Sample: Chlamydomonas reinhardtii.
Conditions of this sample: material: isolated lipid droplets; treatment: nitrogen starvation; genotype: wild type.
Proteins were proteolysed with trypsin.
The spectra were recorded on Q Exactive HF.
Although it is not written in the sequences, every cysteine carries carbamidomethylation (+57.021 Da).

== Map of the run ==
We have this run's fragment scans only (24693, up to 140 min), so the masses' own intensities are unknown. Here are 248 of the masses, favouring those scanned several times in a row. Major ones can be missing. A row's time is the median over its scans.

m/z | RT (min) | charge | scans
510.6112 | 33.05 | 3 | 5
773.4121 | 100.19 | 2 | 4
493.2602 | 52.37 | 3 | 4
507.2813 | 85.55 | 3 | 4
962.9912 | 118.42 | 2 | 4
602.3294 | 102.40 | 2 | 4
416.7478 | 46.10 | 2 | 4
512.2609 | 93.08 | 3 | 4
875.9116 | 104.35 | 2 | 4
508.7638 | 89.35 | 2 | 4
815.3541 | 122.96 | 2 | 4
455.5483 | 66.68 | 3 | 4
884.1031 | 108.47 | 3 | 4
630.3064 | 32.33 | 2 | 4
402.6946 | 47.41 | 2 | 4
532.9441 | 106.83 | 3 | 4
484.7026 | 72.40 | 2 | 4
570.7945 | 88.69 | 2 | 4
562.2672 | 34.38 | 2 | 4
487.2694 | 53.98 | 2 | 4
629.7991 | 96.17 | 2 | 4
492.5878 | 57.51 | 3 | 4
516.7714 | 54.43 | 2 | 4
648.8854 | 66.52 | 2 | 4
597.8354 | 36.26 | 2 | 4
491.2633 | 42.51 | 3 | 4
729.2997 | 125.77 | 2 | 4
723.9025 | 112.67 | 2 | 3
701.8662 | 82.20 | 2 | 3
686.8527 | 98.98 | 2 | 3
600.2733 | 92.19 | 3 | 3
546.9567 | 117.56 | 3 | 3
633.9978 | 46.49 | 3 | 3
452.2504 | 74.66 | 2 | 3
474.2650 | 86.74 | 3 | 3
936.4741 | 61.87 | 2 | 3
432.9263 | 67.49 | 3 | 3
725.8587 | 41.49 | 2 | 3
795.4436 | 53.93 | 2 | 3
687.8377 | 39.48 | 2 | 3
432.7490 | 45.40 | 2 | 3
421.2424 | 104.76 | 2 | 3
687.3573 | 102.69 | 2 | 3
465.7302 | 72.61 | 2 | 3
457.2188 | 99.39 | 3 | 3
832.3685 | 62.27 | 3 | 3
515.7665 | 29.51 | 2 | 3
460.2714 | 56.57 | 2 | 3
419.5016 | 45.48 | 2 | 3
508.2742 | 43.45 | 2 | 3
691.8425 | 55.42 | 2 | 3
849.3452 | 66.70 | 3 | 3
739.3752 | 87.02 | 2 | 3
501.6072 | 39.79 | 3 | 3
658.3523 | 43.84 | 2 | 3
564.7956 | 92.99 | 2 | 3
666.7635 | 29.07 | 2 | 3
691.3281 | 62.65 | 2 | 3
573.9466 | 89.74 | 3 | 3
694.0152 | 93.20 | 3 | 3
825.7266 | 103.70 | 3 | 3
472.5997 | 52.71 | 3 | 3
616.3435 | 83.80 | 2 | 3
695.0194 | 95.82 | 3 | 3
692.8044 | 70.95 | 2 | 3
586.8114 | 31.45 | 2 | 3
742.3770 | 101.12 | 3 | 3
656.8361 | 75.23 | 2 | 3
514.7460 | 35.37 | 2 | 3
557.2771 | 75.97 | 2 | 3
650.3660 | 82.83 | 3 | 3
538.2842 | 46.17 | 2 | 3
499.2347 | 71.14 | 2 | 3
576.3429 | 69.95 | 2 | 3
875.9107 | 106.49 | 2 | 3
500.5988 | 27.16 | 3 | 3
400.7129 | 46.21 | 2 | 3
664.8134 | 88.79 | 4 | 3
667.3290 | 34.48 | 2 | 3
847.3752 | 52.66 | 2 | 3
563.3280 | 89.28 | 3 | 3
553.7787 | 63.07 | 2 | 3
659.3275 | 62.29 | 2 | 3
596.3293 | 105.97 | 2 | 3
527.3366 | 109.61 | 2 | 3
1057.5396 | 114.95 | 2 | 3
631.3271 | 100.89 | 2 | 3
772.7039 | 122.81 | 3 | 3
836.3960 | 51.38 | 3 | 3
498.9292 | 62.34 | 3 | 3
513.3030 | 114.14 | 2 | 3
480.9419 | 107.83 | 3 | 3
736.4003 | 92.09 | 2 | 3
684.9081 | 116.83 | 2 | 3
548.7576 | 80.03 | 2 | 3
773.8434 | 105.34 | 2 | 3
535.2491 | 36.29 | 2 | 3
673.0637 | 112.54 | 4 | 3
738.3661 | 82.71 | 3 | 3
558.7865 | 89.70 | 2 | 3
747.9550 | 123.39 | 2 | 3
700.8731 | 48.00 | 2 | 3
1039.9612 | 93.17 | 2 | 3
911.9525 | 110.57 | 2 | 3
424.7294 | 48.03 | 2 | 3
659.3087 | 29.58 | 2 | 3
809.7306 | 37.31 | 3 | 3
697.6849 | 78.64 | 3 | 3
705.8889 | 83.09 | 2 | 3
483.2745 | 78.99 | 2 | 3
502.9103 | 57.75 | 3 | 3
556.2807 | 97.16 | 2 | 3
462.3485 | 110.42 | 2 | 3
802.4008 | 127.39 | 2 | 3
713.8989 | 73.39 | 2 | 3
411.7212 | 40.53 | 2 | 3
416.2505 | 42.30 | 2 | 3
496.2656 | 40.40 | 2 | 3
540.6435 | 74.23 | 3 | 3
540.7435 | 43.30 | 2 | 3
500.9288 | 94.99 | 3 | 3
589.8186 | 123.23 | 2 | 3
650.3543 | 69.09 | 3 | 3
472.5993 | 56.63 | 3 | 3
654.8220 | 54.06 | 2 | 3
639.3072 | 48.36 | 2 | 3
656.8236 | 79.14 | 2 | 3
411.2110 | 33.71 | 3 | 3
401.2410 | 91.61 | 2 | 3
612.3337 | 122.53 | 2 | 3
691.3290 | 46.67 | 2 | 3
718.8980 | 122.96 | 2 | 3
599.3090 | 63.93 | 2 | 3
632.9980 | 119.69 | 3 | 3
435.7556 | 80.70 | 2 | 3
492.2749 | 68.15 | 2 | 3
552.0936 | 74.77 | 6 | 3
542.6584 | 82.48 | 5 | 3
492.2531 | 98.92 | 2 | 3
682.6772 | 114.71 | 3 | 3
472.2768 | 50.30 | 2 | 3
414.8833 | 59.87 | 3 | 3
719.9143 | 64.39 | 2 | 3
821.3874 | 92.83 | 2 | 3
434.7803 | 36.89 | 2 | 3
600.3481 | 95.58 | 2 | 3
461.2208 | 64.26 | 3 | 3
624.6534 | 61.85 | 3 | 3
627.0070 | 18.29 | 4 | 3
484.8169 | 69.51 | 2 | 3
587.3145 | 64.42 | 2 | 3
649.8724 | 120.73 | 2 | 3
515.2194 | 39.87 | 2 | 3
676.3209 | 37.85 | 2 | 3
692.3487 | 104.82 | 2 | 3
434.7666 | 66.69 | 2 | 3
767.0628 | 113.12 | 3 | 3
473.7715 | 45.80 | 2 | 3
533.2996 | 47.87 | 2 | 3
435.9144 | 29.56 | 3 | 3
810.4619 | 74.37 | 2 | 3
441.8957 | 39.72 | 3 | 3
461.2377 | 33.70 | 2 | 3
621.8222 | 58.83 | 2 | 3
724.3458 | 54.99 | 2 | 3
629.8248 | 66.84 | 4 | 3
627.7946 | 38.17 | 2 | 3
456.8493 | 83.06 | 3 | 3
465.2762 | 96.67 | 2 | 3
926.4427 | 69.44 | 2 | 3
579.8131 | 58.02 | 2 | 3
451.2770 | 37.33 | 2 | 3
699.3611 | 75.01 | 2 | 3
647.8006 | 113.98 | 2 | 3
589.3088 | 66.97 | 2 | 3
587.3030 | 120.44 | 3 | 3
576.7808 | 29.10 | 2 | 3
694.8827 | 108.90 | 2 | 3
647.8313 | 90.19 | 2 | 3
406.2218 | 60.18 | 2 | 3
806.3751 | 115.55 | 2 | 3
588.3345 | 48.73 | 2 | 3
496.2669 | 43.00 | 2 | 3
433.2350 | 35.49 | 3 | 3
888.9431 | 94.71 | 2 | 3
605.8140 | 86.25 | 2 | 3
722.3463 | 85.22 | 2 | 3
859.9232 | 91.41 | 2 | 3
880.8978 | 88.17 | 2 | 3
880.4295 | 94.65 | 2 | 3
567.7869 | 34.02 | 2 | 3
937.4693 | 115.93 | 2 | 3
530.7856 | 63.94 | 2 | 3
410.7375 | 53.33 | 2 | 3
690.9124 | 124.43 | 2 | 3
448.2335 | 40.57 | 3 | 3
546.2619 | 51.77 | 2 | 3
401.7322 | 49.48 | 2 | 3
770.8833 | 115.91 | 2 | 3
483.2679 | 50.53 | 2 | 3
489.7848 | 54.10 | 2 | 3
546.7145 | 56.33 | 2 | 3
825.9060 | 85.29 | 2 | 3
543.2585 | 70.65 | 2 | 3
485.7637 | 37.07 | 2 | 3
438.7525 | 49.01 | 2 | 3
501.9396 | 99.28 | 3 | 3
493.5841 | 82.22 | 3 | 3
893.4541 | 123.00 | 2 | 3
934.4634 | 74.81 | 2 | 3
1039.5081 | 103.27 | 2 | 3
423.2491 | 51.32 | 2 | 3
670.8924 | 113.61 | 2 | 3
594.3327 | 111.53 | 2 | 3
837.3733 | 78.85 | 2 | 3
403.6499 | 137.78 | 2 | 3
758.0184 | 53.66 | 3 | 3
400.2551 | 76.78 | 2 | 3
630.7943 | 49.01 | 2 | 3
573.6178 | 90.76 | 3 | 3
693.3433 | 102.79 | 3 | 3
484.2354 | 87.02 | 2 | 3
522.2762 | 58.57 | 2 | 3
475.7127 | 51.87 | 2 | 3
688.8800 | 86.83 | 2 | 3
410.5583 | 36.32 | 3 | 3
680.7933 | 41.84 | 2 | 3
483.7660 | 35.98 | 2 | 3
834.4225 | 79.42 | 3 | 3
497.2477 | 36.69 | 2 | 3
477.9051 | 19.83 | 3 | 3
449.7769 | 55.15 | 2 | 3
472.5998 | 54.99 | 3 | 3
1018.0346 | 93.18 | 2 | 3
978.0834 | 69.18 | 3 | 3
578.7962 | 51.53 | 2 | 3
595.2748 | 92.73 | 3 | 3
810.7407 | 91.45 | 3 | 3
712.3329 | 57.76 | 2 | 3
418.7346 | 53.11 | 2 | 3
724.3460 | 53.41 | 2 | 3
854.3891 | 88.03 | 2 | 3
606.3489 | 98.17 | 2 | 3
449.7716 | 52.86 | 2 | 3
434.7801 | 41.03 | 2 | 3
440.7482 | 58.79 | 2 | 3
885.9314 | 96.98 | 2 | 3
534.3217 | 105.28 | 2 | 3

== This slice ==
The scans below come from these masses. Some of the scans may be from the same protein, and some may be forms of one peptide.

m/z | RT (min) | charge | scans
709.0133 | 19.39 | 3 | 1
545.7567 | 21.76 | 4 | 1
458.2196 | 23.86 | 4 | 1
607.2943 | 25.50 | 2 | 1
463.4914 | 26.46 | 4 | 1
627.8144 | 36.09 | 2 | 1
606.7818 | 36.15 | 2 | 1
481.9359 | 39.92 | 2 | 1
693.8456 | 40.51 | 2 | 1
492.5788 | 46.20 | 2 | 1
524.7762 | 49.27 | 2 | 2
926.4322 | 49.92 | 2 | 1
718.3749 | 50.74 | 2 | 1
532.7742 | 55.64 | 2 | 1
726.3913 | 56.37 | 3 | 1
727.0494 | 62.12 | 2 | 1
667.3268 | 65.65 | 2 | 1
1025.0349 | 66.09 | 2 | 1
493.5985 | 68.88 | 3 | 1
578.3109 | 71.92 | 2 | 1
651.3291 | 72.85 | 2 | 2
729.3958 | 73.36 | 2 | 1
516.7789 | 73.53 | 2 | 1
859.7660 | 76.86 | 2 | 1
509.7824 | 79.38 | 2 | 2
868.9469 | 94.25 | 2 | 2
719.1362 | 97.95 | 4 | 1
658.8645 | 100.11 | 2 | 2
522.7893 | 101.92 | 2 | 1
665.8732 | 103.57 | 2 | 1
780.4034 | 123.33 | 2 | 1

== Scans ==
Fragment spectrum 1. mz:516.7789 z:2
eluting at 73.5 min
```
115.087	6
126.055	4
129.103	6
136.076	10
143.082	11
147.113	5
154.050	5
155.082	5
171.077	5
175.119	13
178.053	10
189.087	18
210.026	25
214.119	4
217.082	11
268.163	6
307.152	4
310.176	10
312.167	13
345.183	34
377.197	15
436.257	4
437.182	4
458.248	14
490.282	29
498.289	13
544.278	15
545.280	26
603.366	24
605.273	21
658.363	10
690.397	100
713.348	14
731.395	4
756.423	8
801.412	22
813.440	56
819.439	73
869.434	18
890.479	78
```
Top candidate: AAAESLLAMR
ID confidence: confident
Ions assigned: 175.119 -> y1 | 377.197 -> y3 | 490.282 -> y4 | 603.366 -> y5 | 690.397 -> y6 | 819.439 -> y7 | 890.479 -> y8 | 143.082 -> b2 | 214.119 -> b3 | 115.087 -> a2 | 189.087 -> ES-CO internal | 217.082 -> ES internal

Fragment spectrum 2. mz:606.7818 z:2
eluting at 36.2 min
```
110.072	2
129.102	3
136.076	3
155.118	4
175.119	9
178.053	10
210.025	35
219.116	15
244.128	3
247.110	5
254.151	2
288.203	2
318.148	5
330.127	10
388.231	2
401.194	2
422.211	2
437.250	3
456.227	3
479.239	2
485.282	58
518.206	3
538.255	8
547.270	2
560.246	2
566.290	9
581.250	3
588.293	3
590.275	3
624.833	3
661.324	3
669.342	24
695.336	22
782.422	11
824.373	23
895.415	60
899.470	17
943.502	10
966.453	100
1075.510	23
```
Top candidate: M(+15.99)VAAEEEYVR
ID confidence: confident
Ions assigned: 175.119 -> y1 | 437.250 -> y3 | 566.290 -> y4 | 695.336 -> y5 | 824.373 -> y6 | 895.415 -> y7 | 966.453 -> y8 | 247.110 -> b2 | 318.148 -> b3 | 254.151 -> b3-CH4SO | 219.116 -> a2 | 330.127 -> AEE internal | 136.076 -> imm(Y)

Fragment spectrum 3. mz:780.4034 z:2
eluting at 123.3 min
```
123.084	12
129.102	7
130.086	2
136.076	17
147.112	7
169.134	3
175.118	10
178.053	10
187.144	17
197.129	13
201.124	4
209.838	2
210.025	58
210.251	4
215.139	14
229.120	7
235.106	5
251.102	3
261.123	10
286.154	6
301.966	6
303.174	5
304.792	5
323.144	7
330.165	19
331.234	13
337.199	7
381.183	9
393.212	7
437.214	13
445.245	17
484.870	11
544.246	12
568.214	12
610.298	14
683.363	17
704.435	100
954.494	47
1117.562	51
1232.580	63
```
Top candidate: LTLDYSM(+31.99)PYLALK
ID confidence: fairly confident
Ions assigned: 147.112 -> y1 | 331.234 -> y3 | 704.435 -> y6 | 954.494 -> y8 | 1117.562 -> y9 | 1232.580 -> y10 | 215.139 -> b2 | 129.102 -> y1-H2O | 130.086 -> y1-NH3 | 197.129 -> b2-H2O | 187.144 -> a2 | 201.124 -> LD-CO internal | 229.120 -> LD internal | 251.102 -> YS internal | 261.123 -> PY internal | 330.165 -> TLD internal | 445.245 -> PYLA internal | 136.076 -> imm(Y)

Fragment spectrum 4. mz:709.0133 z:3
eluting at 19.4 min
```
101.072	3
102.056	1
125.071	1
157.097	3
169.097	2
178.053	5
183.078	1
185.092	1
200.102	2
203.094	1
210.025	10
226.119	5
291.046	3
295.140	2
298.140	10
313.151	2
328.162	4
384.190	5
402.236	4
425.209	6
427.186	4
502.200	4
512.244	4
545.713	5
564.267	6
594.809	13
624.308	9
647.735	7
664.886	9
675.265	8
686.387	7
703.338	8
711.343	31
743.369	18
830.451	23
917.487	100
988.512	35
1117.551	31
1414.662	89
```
Top candidate: SPQAQQAPAEEASGSQRPASK
ID confidence: confident
Ions assigned: 402.236 -> y4 | 686.387 -> y6 | 830.451 -> y8 | 917.487 -> y9 | 988.512 -> y10 | 1117.551 -> y11 | 743.369 -> y15++ | 185.092 -> b2 | 313.151 -> b3 | 384.190 -> b4 | 512.244 -> b5 | 711.343 -> b7 | 295.140 -> b3-H2O | 157.097 -> a2 | 703.338 -> p-NH3+++ | 169.097 -> AP internal | 200.102 -> QA internal | 226.119 -> PQ internal | 298.140 -> PAE internal | 328.162 -> QAQ internal | 427.186 -> PAEE internal | 624.308 -> PQAQQA internal | 101.072 -> imm(Q) | 102.056 -> imm(E)

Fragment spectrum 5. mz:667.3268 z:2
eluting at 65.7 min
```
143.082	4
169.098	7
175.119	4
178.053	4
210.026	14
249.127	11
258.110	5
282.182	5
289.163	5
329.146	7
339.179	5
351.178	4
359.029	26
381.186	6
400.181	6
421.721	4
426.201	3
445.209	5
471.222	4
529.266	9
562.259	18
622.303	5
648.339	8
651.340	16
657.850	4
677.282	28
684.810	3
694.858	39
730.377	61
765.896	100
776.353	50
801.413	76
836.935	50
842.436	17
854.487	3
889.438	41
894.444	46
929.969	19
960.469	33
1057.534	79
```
Top candidate: M(+31.99)LPAIVDASDNR
ID confidence: leaning
Ions assigned: 175.119 -> y1 | 289.163 -> y2 | 562.259 -> y5 | 677.282 -> y6 | 776.353 -> y7 | 889.438 -> y8 | 960.469 -> y9 | 1057.534 -> y10 | 529.266 -> y10++ | 445.209 -> b4 | 249.127 -> a2 | 282.182 -> LPA internal

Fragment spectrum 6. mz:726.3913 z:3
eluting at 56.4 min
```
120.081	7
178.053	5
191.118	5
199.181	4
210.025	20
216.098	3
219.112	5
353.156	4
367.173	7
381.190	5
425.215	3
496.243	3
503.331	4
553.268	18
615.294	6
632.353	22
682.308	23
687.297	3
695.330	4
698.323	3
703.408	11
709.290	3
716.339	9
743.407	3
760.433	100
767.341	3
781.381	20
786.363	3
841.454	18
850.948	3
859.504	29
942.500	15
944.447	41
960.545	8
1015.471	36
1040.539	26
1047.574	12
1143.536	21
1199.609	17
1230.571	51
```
Top candidate: LIYSHNLTSTSTVGAEVTRK
ID confidence: fairly confident
Ions assigned: 503.331 -> y4 | 703.408 -> y6 | 760.433 -> y7 | 859.504 -> y8 | 960.545 -> y9 | 1047.574 -> y10 | 850.948 -> y16++ | 841.454 -> b7 | 942.500 -> b8 | 743.407 -> y7-NH3 | 1199.609 -> b11-H2O | 199.181 -> a2

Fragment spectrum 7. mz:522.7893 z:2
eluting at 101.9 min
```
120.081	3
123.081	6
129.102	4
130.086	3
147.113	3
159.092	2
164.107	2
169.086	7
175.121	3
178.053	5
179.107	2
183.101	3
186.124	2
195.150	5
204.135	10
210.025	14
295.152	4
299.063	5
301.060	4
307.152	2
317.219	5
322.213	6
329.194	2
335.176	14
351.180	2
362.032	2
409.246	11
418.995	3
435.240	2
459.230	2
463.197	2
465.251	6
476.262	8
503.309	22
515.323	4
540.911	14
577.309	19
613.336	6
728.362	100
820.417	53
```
Top candidate: (+26.02)-PVVSFGDIGK
ID confidence: fairly confident
Ions assigned: 147.113 -> y1 | 204.135 -> y2 | 317.219 -> y3 | 322.213 -> b3 | 409.246 -> b4 | 613.336 -> b6 | 728.362 -> b7 | 129.102 -> y1-H2O | 130.086 -> y1-NH3 | 186.124 -> y2-H2O | 195.150 -> a2 | 120.081 -> imm(F)

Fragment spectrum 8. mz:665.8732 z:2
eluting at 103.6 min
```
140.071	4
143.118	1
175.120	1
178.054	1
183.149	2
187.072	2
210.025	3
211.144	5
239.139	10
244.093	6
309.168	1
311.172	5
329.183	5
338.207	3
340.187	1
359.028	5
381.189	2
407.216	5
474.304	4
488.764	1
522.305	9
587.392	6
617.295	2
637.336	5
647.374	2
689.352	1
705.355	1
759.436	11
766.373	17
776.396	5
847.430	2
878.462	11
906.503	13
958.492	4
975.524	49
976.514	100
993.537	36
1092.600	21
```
Top candidate: (+42.01)-PVVSFGDIGKAAK
ID confidence: confident
Ions assigned: 474.304 -> y5 | 587.392 -> y6 | 759.436 -> y8 | 906.503 -> y9 | 993.537 -> y10 | 1092.600 -> y11 | 140.071 -> b1 | 239.139 -> b2 | 338.207 -> b3 | 975.524 -> y10-H2O | 976.514 -> y10-NH3 | 488.764 -> y10-NH3++ | 211.144 -> a2

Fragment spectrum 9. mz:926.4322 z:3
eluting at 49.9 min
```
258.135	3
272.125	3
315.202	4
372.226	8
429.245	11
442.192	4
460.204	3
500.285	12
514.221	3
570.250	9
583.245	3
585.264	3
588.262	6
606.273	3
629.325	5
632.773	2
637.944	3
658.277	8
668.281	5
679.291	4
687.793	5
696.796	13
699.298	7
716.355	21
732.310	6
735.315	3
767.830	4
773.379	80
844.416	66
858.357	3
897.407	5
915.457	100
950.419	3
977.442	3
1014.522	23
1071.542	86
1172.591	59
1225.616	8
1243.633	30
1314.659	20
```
Top candidate: STTSTGAEGSAGGAEAGAAATGVAAGSEAGGPAK
ID confidence: confident
Ions assigned: 315.202 -> y3 | 372.226 -> y4 | 429.245 -> y5 | 500.285 -> y6 | 629.325 -> y7 | 716.355 -> y8 | 773.379 -> y9 | 844.416 -> y10 | 915.457 -> y11 | 1014.522 -> y12 | 1071.542 -> y13 | 1172.591 -> y14 | 1243.633 -> y15 | 1314.659 -> y16 | 606.273 -> b7 | 735.315 -> b8 | 1225.616 -> y15-H2O | 272.125 -> b3-H2O | 460.204 -> b5-H2O | 588.262 -> b7-H2O

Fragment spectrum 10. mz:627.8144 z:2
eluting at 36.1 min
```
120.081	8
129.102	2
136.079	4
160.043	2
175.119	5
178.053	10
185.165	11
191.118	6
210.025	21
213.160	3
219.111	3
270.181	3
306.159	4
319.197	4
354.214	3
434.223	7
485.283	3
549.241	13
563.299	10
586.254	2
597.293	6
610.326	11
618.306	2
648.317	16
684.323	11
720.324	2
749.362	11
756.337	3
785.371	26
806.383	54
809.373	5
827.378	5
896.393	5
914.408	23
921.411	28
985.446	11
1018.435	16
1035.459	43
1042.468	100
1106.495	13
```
Top candidate: VLGAETSYDTAK
ID confidence: confident
Ions assigned: 319.197 -> y3 | 434.223 -> y4 | 597.293 -> y5 | 684.323 -> y6 | 785.371 -> y7 | 914.408 -> y8 | 985.446 -> y9 | 1042.468 -> y10 | 213.160 -> b2 | 270.181 -> b3 | 129.102 -> y1-H2O | 896.393 -> y8-H2O | 185.165 -> a2

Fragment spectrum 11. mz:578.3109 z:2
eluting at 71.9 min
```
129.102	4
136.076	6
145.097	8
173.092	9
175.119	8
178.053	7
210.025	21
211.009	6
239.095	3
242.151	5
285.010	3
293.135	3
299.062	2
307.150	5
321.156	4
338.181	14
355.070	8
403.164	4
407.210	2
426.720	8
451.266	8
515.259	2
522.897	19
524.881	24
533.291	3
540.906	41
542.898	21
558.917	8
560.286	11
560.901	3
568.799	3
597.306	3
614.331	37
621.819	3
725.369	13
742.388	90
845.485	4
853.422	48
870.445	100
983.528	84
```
Top candidate: TALQQYIYR
ID confidence: confident
Ions assigned: 175.119 -> y1 | 338.181 -> y2 | 451.266 -> y3 | 614.331 -> y4 | 742.388 -> y5 | 870.445 -> y6 | 983.528 -> y7 | 173.092 -> b2 | 321.156 -> y2-NH3 | 597.306 -> y4-NH3 | 725.369 -> y5-NH3 | 853.422 -> y6-NH3 | 145.097 -> a2 | 242.151 -> LQ internal | 136.076 -> imm(Y)

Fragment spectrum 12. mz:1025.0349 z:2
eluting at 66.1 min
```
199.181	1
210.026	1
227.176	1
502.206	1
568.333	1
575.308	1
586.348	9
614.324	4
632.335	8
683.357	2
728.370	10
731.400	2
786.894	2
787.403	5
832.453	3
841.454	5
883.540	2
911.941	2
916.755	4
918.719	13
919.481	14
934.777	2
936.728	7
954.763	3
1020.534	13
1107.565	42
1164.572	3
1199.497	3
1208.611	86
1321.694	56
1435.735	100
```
Compared with scan 6, the neutral mass is about 128.10 Da lighter. Recurring here: scan 6's b7. Moved by the same mass: scan 6's y6 to 575.308 (y5 here), y7 to 632.335 (y6 here), y8 to 731.400 (y7 here), y9 to 832.453 (y8 here), y10 to 919.481 (y9 here).
Top candidate: LIYSHNLTSTSTVGAEVTR
ID confidence: confident
Ions assigned: 575.308 -> y5 | 632.335 -> y6 | 731.400 -> y7 | 832.453 -> y8 | 919.481 -> y9 | 1020.534 -> y10 | 1107.565 -> y11 | 1208.611 -> y12 | 1321.694 -> y13 | 1435.735 -> y14 | 786.894 -> y15++ | 911.941 -> y17++ | 227.176 -> b2 | 614.324 -> b5 | 728.370 -> b6 | 841.454 -> b7 | 199.181 -> a2 | 502.206 -> YSHN internal

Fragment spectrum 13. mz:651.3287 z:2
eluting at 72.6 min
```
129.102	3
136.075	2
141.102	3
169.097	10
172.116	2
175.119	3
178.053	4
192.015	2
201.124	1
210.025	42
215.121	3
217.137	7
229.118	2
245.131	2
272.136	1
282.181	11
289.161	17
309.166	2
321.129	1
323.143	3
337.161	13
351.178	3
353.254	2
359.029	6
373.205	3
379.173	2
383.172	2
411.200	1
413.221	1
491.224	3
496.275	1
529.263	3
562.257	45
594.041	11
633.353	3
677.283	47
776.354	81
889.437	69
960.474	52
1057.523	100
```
Top candidate: MLPAIVDASDNR
ID confidence: confident
Ions assigned: 175.119 -> y1 | 289.161 -> y2 | 491.224 -> y4 | 562.257 -> y5 | 677.283 -> y6 | 776.354 -> y7 | 889.437 -> y8 | 960.474 -> y9 | 1057.523 -> y10 | 529.263 -> y10++ | 245.131 -> b2 | 413.221 -> b4 | 272.136 -> y2-NH3 | 217.137 -> a2 | 141.102 -> PA-CO internal | 169.097 -> PA internal | 282.181 -> LPA internal | 496.275 -> PAIVD internal

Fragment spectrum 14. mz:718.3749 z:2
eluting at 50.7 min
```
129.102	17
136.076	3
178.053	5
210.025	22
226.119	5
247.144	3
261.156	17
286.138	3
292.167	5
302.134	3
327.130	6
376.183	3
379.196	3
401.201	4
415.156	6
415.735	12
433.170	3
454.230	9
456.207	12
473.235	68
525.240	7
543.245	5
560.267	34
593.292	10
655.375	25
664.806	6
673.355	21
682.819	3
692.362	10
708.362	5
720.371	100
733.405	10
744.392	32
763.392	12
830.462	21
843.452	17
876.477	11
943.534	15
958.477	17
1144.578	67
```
Top candidate: KYSVDVALSPDNK
ID confidence: confident
Ions assigned: 261.156 -> y2 | 376.183 -> y3 | 473.235 -> y4 | 560.267 -> y5 | 673.355 -> y6 | 744.392 -> y7 | 843.452 -> y8 | 958.477 -> y9 | 1144.578 -> y11 | 292.167 -> b2 | 379.196 -> b3 | 593.292 -> b5 | 692.362 -> b6 | 763.392 -> b7 | 876.477 -> b8 | 129.102 -> y1-H2O | 456.207 -> y4-NH3 | 543.245 -> y5-NH3 | 286.138 -> DVA internal | 302.134 -> SVD internal | 327.130 -> PDN internal | 401.201 -> SVDV internal | 136.076 -> imm(Y)

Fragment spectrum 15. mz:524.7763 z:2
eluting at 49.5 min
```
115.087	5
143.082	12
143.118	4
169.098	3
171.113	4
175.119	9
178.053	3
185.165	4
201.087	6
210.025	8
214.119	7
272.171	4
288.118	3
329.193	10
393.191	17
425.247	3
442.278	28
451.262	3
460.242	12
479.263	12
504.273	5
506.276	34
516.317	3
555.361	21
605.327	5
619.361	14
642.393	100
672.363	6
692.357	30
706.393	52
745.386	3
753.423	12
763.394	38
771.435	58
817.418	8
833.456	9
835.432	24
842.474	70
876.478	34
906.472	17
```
Against scan 1, the neutral mass is about 15.99 Da heavier. Shared peaks include that scan's b2, b3 and y1. Moved by the same mass: that scan's y3 to 393.191, y4 to 506.276, y5 to 619.361, y6 to 706.393, y7 to 835.432.
Top candidate: AAAESLLAM(+15.99)R
ID confidence: confident
Ions assigned: 175.119 -> y1 | 393.191 -> y3 | 506.276 -> y4 | 619.361 -> y5 | 706.393 -> y6 | 835.432 -> y7 | 906.472 -> y8 | 143.082 -> b2 | 214.119 -> b3 | 329.193 -> y3-CH4SO | 442.278 -> y4-CH4SO | 555.361 -> y5-CH4SO | 642.393 -> y6-CH4SO | 771.435 -> y7-CH4SO | 817.418 -> y7-H2O | 842.474 -> y8-CH4SO | 115.087 -> a2 | 288.118 -> AES internal

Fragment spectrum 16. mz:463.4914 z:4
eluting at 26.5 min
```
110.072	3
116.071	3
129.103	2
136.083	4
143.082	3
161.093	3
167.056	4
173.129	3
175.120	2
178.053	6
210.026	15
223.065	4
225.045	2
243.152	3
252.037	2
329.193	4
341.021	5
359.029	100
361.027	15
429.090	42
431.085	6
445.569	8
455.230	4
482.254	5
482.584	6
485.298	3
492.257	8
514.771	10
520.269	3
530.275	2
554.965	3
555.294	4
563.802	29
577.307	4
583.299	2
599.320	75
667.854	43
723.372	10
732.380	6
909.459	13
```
Top candidate: STSLQHAVTPTQDRGPR
ID confidence: fairly confident
Ions assigned: 175.120 -> y1 | 329.193 -> y3 | 485.298 -> y4 | 243.152 -> y4++ | 563.802 -> y10++ | 599.320 -> y11++ | 667.854 -> y12++ | 445.569 -> y12+++ | 554.965 -> y15+++ | 583.299 -> y5-NH3 | 909.459 -> y8-NH3 | 455.230 -> y8-NH3++ | 555.294 -> y10-NH3++ | 723.372 -> y13-NH3++ | 161.093 -> a2 | 110.072 -> imm(H)

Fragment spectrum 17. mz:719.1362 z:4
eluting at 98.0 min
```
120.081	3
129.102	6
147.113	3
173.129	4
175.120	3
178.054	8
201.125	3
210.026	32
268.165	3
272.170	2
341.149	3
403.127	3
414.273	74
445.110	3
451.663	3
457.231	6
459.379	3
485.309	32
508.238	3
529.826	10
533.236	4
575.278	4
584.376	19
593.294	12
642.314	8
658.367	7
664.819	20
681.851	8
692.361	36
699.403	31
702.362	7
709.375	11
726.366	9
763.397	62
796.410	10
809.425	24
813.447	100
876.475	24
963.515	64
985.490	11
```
Against scan 14, the neutral mass is about 1437.78 Da heavier. Recurring here: that scan's b5, b6, b7 and b8.
Top candidate: KYSVDVALSPDNKVTATASINDVAPGIK
ID confidence: fairly confident
Ions assigned: 147.113 -> y1 | 414.273 -> y4 | 485.309 -> y5 | 584.376 -> y6 | 699.403 -> y7 | 813.447 -> y8 | 593.294 -> b5 | 692.361 -> b6 | 763.397 -> b7 | 876.475 -> b8 | 963.515 -> b9 | 709.375 -> b13++ | 809.425 -> b15++ | 129.102 -> y1-H2O | 575.278 -> b5-H2O | 173.129 -> LS-CO internal | 201.125 -> LS internal | 268.165 -> VAP internal

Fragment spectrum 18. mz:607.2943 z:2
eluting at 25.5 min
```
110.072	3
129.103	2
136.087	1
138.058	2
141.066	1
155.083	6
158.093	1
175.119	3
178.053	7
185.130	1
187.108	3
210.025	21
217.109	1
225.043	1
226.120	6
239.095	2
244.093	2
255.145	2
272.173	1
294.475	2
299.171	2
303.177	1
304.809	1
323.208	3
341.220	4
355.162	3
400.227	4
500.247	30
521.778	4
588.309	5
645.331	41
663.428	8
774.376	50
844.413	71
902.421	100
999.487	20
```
Top candidate: DVPGAEGSTGAPR
ID confidence: confident
Ions assigned: 175.119 -> y1 | 272.173 -> y2 | 400.227 -> y4 | 588.309 -> y6 | 645.331 -> y7 | 774.376 -> y8 | 902.421 -> y10 | 999.487 -> y11 | 500.247 -> y11++ | 158.093 -> y1-NH3 | 255.145 -> y2-NH3 | 187.108 -> a2 | 155.083 -> PG internal | 226.120 -> PGA internal | 355.162 -> PGAE internal

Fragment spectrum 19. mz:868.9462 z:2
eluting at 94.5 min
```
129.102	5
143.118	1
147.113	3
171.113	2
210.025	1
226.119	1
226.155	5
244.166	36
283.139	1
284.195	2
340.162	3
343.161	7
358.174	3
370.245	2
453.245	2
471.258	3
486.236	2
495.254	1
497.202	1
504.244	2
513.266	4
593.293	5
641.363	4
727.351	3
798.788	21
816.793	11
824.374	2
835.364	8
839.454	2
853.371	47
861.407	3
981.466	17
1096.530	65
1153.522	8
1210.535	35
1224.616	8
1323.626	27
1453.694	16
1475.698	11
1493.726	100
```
Top candidate: GLLGGDKPTGTFSFDPK
ID confidence: confident
Ions assigned: 147.113 -> y1 | 244.166 -> y2 | 593.293 -> y5 | 1096.530 -> y10 | 1224.616 -> y11 | 1453.694 -> y14 | 727.351 -> y14++ | 171.113 -> b2 | 284.195 -> b3 | 513.266 -> b6 | 641.363 -> b7 | 839.454 -> b9 | 1493.726 -> b15 | 129.102 -> y1-H2O | 226.155 -> y2-H2O | 824.374 -> y7-NH3 | 981.466 -> y9-H2O | 495.254 -> b6-H2O | 143.118 -> a2 | 343.161 -> LGGD internal | 358.174 -> GGDK internal | 497.202 -> FSFD internal | 504.244 -> PTGTF internal

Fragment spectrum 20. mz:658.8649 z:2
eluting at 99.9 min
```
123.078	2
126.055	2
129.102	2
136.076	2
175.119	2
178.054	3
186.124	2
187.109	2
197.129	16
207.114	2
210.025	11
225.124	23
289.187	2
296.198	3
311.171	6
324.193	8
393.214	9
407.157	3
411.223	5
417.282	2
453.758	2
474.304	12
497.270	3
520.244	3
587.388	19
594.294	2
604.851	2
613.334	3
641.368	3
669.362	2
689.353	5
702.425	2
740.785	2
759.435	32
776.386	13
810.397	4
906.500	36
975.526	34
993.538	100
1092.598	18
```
Compared with scan 8, the neutral mass is about 14.02 Da lighter. The peaks in common include that scan's y5, y6, y8, y9, y10 and y11. Shifted by that mass: that scan's b1 to 126.055, b2 to 225.124, b3 to 324.193.
Top candidate: (+27.99)-PVVSFGDIGKAAK
ID confidence: fairly confident
Ions assigned: 289.187 -> y3 | 417.282 -> y4 | 474.304 -> y5 | 587.388 -> y6 | 759.435 -> y8 | 906.500 -> y9 | 453.758 -> y9++ | 993.538 -> y10 | 497.270 -> y10++ | 1092.598 -> y11 | 126.055 -> b1 | 225.124 -> b2 | 324.193 -> b3 | 411.223 -> b4 | 129.102 -> y1-H2O | 975.526 -> y10-H2O | 207.114 -> b2-H2O | 393.214 -> b4-H2O | 197.129 -> a2 | 296.198 -> a3 | 186.124 -> GK internal | 187.109 -> VS internal | 407.157 -> SFGD internal

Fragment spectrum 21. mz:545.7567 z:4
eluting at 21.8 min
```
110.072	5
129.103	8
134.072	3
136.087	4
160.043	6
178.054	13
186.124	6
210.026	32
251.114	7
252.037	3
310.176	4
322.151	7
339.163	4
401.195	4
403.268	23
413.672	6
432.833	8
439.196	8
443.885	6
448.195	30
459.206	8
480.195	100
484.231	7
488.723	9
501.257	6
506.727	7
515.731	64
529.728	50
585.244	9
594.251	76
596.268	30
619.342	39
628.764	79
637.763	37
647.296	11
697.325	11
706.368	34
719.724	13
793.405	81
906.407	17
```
Top candidate: (+42.01)-AHAHHTM(+15.99)DVESLSSSEGKAK
ID confidence: confident
Ions assigned: 403.268 -> y4 | 619.342 -> y6 | 310.176 -> y6++ | 706.368 -> y7 | 793.405 -> y8 | 251.114 -> b2 | 322.151 -> b3 | 459.206 -> b4 | 596.268 -> b5 | 697.325 -> b6 | 480.195 -> b8++ | 529.728 -> b9++ | 594.251 -> b10++ | 637.763 -> b11++ | 129.103 -> y1-H2O | 413.672 -> b7-H2O++ | 585.244 -> b10-H2O++ | 628.764 -> b11-H2O++ | 186.124 -> GK internal | 110.072 -> imm(H)

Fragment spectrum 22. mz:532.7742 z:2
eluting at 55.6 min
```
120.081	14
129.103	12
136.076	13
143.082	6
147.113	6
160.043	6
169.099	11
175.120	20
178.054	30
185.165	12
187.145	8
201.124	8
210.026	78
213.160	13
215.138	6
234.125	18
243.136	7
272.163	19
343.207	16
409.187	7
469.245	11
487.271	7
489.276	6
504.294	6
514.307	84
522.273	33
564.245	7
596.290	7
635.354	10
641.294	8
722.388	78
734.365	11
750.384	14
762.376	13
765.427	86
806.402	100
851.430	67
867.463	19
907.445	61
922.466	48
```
Relative to scan 1, the neutral mass is about 31.99 Da heavier. The peaks in common include that scan's b2 and y1. Moved by the same mass: that scan's y3 to 409.187, y4 to 522.273, y5 to 635.354, y6 to 722.388, y7 to 851.430.
Top candidate: AAAESLLAM(+31.99)R
ID confidence: fairly confident
Ions assigned: 175.120 -> y1 | 409.187 -> y3 | 522.273 -> y4 | 635.354 -> y5 | 722.388 -> y6 | 851.430 -> y7 | 922.466 -> y8 | 143.082 -> b2

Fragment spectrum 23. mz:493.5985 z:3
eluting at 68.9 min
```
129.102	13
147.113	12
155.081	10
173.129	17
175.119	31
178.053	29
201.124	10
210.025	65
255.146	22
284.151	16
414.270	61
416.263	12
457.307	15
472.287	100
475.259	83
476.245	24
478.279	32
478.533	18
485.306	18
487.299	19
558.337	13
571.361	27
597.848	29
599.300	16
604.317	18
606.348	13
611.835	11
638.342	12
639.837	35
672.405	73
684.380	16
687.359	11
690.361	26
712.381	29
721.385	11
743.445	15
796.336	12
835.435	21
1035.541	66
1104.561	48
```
Compared with scan 17, the neutral mass is about 1394.74 Da lighter. The peaks in common include that scan's y1, y4 and y5.
Top candidate: VTATASINDVAPGIK, carrying a sodium ion in place of a proton (+21.982 Da) at an undetermined site
ID confidence: fairly confident
Ions assigned: 147.113 -> y1 | 414.270 -> y4 | 485.306 -> y5 | 721.385 -> y7 | 835.435 -> y8 | 1035.541 -> y10 | 604.317 -> y12++ | 639.837 -> y13++ | 690.361 -> y14++ | 201.124 -> b2 | 129.102 -> y1-H2O | 173.129 -> a2

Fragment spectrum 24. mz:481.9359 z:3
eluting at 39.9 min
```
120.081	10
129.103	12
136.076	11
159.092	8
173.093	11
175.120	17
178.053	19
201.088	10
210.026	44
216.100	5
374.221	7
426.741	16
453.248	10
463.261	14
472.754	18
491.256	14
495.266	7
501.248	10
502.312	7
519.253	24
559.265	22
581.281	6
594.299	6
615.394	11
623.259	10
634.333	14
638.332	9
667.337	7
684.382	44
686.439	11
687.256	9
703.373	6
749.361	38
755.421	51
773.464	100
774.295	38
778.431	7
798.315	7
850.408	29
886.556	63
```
Top candidate: AEAASQLSALKAQR
ID confidence: confident
Ions assigned: 175.120 -> y1 | 374.221 -> y3 | 502.312 -> y4 | 615.394 -> y5 | 686.439 -> y6 | 773.464 -> y7 | 886.556 -> y8 | 201.088 -> b2 | 173.093 -> a2

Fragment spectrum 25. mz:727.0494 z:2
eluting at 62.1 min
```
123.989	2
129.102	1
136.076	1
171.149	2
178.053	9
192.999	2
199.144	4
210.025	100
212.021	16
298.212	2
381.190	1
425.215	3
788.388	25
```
Top candidate: unassigned

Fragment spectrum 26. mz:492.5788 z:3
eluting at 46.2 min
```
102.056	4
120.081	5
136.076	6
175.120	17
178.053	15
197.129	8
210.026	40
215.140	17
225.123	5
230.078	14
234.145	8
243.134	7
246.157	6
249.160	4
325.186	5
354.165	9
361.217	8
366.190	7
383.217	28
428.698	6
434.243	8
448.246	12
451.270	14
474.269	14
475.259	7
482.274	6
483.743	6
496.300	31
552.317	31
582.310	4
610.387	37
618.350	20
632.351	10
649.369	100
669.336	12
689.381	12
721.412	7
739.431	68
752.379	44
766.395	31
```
Top candidate: ISAEEEQAGLDVSK
ID confidence: fairly confident
Ions assigned: 234.145 -> y2 | 448.246 -> y4 | 618.350 -> y6 | 689.381 -> y7 | 102.056 -> imm(E)

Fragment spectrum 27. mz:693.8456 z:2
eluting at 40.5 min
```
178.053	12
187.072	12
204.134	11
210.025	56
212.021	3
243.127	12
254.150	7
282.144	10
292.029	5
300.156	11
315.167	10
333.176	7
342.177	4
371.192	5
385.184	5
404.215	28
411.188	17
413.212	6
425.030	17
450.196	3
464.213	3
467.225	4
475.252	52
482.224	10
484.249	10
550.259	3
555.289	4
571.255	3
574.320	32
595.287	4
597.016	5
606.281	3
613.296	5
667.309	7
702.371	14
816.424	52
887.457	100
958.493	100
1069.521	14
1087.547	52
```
Top candidate: EGLEAANQVAAEGK
ID confidence: confident
Ions assigned: 204.134 -> y2 | 333.176 -> y3 | 404.215 -> y4 | 475.252 -> y5 | 574.320 -> y6 | 702.371 -> y7 | 816.424 -> y8 | 887.457 -> y9 | 958.493 -> y10 | 1087.547 -> y11 | 187.072 -> b2 | 300.156 -> b3 | 315.167 -> y3-H2O | 1069.521 -> y11-H2O | 282.144 -> b3-H2O | 411.188 -> b4-H2O | 482.224 -> b5-H2O | 667.309 -> b7-H2O | 342.177 -> NQV internal | 371.192 -> GLEA internal | 385.184 -> AANQ internal | 413.212 -> ANQV internal

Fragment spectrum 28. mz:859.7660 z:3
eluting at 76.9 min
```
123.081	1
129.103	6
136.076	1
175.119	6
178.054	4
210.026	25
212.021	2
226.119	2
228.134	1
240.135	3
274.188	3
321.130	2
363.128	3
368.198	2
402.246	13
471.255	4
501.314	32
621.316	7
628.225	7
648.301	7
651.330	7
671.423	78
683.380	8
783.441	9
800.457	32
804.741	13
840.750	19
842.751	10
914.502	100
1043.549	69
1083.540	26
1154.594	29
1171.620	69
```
Top candidate: LKDGSTELGTVASM(+15.99)QENEGIVQVR
ID confidence: fairly confident
Ions assigned: 175.119 -> y1 | 274.188 -> y2 | 402.246 -> y3 | 501.314 -> y4 | 671.423 -> y6 | 800.457 -> y7 | 914.502 -> y8 | 1043.549 -> y9 | 1171.620 -> y10 | 783.441 -> y7-NH3 | 1154.594 -> b12-H2O | 621.316 -> b13-H2O++ | 228.134 -> VQ internal

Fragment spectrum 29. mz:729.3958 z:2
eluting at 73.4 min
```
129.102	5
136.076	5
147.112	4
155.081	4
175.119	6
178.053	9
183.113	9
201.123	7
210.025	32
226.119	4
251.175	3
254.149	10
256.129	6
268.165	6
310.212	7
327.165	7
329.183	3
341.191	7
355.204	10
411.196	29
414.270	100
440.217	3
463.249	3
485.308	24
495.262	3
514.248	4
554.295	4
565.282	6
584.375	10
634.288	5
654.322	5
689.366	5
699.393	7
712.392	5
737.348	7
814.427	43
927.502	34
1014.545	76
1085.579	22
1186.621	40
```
Against scan 23, the neutral mass is about 21.00 Da lighter. Shared peaks include scan 23's b2, y1, y4 and y5. Shifted by that mass: that scan's y8 to 814.427, y10 to 1014.545.
Top candidate: VTATASIN(+0.98)DVAPGIK
ID confidence: confident
Ions assigned: 147.112 -> y1 | 414.270 -> y4 | 485.308 -> y5 | 584.375 -> y6 | 814.427 -> y8 | 927.502 -> y9 | 1014.545 -> y10 | 1085.579 -> y11 | 1186.621 -> y12 | 201.123 -> b2 | 129.102 -> y1-H2O | 183.113 -> b2-H2O | 254.149 -> b3-H2O | 155.081 -> PG internal | 226.119 -> APG internal | 268.165 -> VAP internal

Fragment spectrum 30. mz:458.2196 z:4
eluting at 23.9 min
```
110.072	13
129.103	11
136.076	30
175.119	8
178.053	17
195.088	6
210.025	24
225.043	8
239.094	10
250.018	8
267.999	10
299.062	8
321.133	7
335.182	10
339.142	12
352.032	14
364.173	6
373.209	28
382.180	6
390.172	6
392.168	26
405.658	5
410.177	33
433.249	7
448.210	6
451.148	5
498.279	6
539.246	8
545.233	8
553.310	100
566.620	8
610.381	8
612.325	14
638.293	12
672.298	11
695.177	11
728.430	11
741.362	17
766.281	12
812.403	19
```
Top candidate: HGGSAYNYDHGLGKPEK
ID confidence: fairly confident
Ions assigned: 373.209 -> y3 | 728.430 -> y7 | 433.249 -> y8++ | 195.088 -> b2 | 339.142 -> b4 | 410.177 -> b5 | 129.103 -> y1-H2O | 321.133 -> b4-H2O | 392.168 -> b5-H2O | 110.072 -> imm(H) | 136.076 -> imm(Y)

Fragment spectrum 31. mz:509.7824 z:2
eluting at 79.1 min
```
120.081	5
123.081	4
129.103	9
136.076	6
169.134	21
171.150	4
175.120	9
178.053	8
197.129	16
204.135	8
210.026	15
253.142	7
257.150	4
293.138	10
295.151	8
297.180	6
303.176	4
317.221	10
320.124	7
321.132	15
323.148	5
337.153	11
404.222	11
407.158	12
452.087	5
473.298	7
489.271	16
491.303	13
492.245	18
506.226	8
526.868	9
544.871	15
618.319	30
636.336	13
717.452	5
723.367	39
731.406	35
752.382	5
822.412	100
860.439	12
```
Top candidate: PVVSFGDIGK
ID confidence: confident
Ions assigned: 204.135 -> y2 | 317.221 -> y3 | 489.271 -> y5 | 636.336 -> y6 | 723.367 -> y7 | 197.129 -> b2 | 129.103 -> y1-H2O | 618.319 -> y6-H2O | 169.134 -> a2 | 320.124 -> FGD internal | 407.158 -> SFGD internal | 120.081 -> imm(F)

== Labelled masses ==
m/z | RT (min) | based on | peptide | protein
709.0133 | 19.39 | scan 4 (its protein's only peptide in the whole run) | SPQAQQAPAEEASGSQRPASK | Protein kinase domain-containing protein (A0A2K3E377) (rests on one peptide)
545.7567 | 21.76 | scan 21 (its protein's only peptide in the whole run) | (+42.01)-AHAHHTM(+15.99)DVESLSSSEGKAK | GPR1/FUN34/yaaH family protein (A0A2K3CP19) (rests on one peptide)
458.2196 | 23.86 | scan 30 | HGGSAYNYDHGLGKPEK | Ammonium transporter (A8HSA2)
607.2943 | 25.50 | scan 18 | DVPGAEGSTGAPR | Protein ENHANCED DISEASE RESISTANCE 2 C-terminal domain-containing protein (A0A2K3DUC1)
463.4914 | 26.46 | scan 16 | STSLQHAVTPTQDRGPR | Protein ENHANCED DISEASE RESISTANCE 2 C-terminal domain-containing protein (A0A2K3DUC1)
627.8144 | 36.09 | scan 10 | VLGAETSYDTAK | Uncharacterized protein (A8I528)
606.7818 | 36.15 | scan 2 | M(+15.99)VAAEEEYVR | Uncharacterized protein (A8IHW6)
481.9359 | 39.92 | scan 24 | AEAASQLSALKAQR | Uncharacterized protein (A8IHW6)
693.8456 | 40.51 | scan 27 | EGLEAANQVAAEGK | Uncharacterized protein (A8IHW6)
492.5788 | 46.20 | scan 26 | ISAEEEQAGLDVSK | Ammonium transporter (A8HSA2)
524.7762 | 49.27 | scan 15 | AAAESLLAM(+15.99)R | FAD-binding domain-containing protein (A8JAG1)
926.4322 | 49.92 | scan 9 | STTSTGAEGSAGGAEAGAAATGVAAGSEAGGPAK | Uncharacterized protein (A0A2K3E421)
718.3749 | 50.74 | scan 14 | KYSVDVALSPDNK | Uncharacterized protein (A8I528)
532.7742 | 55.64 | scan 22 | AAAESLLAM(+31.99)R | FAD-binding domain-containing protein (A8JAG1)
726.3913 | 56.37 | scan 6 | LIYSHNLTSTSTVGAEVTRK | Uncharacterized protein (A8I528)
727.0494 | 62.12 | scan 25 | unknown | -
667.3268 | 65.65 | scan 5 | M(+31.99)LPAIVDASDNR (uncertain) | ATP6, if the peptide is right
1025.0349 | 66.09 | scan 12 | LIYSHNLTSTSTVGAEVTR | Uncharacterized protein (A8I528)
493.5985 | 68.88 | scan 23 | VTATASINDVAPGIK with a sodium ion in place of a proton (+21.982 Da); the site is not settled | Uncharacterized protein (A8I528)
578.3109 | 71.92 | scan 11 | TALQQYIYR | Uncharacterized protein (A8IHW6)
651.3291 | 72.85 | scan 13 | MLPAIVDASDNR | ATP6
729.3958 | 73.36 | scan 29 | VTATASIN(+0.98)DVAPGIK | Uncharacterized protein (A8I528)
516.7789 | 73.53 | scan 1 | AAAESLLAMR | FAD-binding domain-containing protein (A8JAG1)
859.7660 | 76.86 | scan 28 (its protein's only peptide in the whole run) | LKDGSTELGTVASM(+15.99)QENEGIVQVR | Signal recognition particle receptor subunit beta (A8JII1) (rests on one peptide)
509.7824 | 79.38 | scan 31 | PVVSFGDIGK | Uncharacterized protein (A8I528)
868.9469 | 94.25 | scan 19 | GLLGGDKPTGTFSFDPK | Uncharacterized protein (A8I528)
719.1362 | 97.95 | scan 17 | KYSVDVALSPDNKVTATASINDVAPGIK | Uncharacterized protein (A8I528)
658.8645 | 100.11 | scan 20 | (+27.99)-PVVSFGDIGKAAK | Uncharacterized protein (A8I528)
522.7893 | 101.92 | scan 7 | (+26.02)-PVVSFGDIGK | Uncharacterized protein (A8I528)
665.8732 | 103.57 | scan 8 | (+42.01)-PVVSFGDIGKAAK | Uncharacterized protein (A8I528)
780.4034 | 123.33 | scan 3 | LTLDYSM(+31.99)PYLALK | Uncharacterized protein (A8I528)

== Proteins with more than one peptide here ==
- Scans 2, 11, 24 and 27: 4 peptides of Uncharacterized protein (CHLRE_10g444800v5, A8IHW6). These scans cover residues 65-78, 175-184 and 231-253 of its 259 residues.
- Scans 3, 6, 7, 8, 10, 12, 14, 17, 19, 20, 23, 29 and 31: 10 peptides of Uncharacterized protein (CHLRE_05g241950v5, A8I528). These scans cover residues 2-31, 67-94, 109-121, 144-155 and 187-206 of its 276 residues.
- Scans 16 and 18: 2 peptides of Protein ENHANCED DISEASE RESISTANCE 2 C-terminal domain-containing protein (CHLRE_04g221050v5, A0A2K3DUC1). These scans cover residues 238-254 and 905-917 of its 1332 residues.
- Scans 26 and 30: 2 peptides of Ammonium transporter (CHLRE_13g569850v5, A8HSA2). These scans cover residues 463-493 of its 499 residues.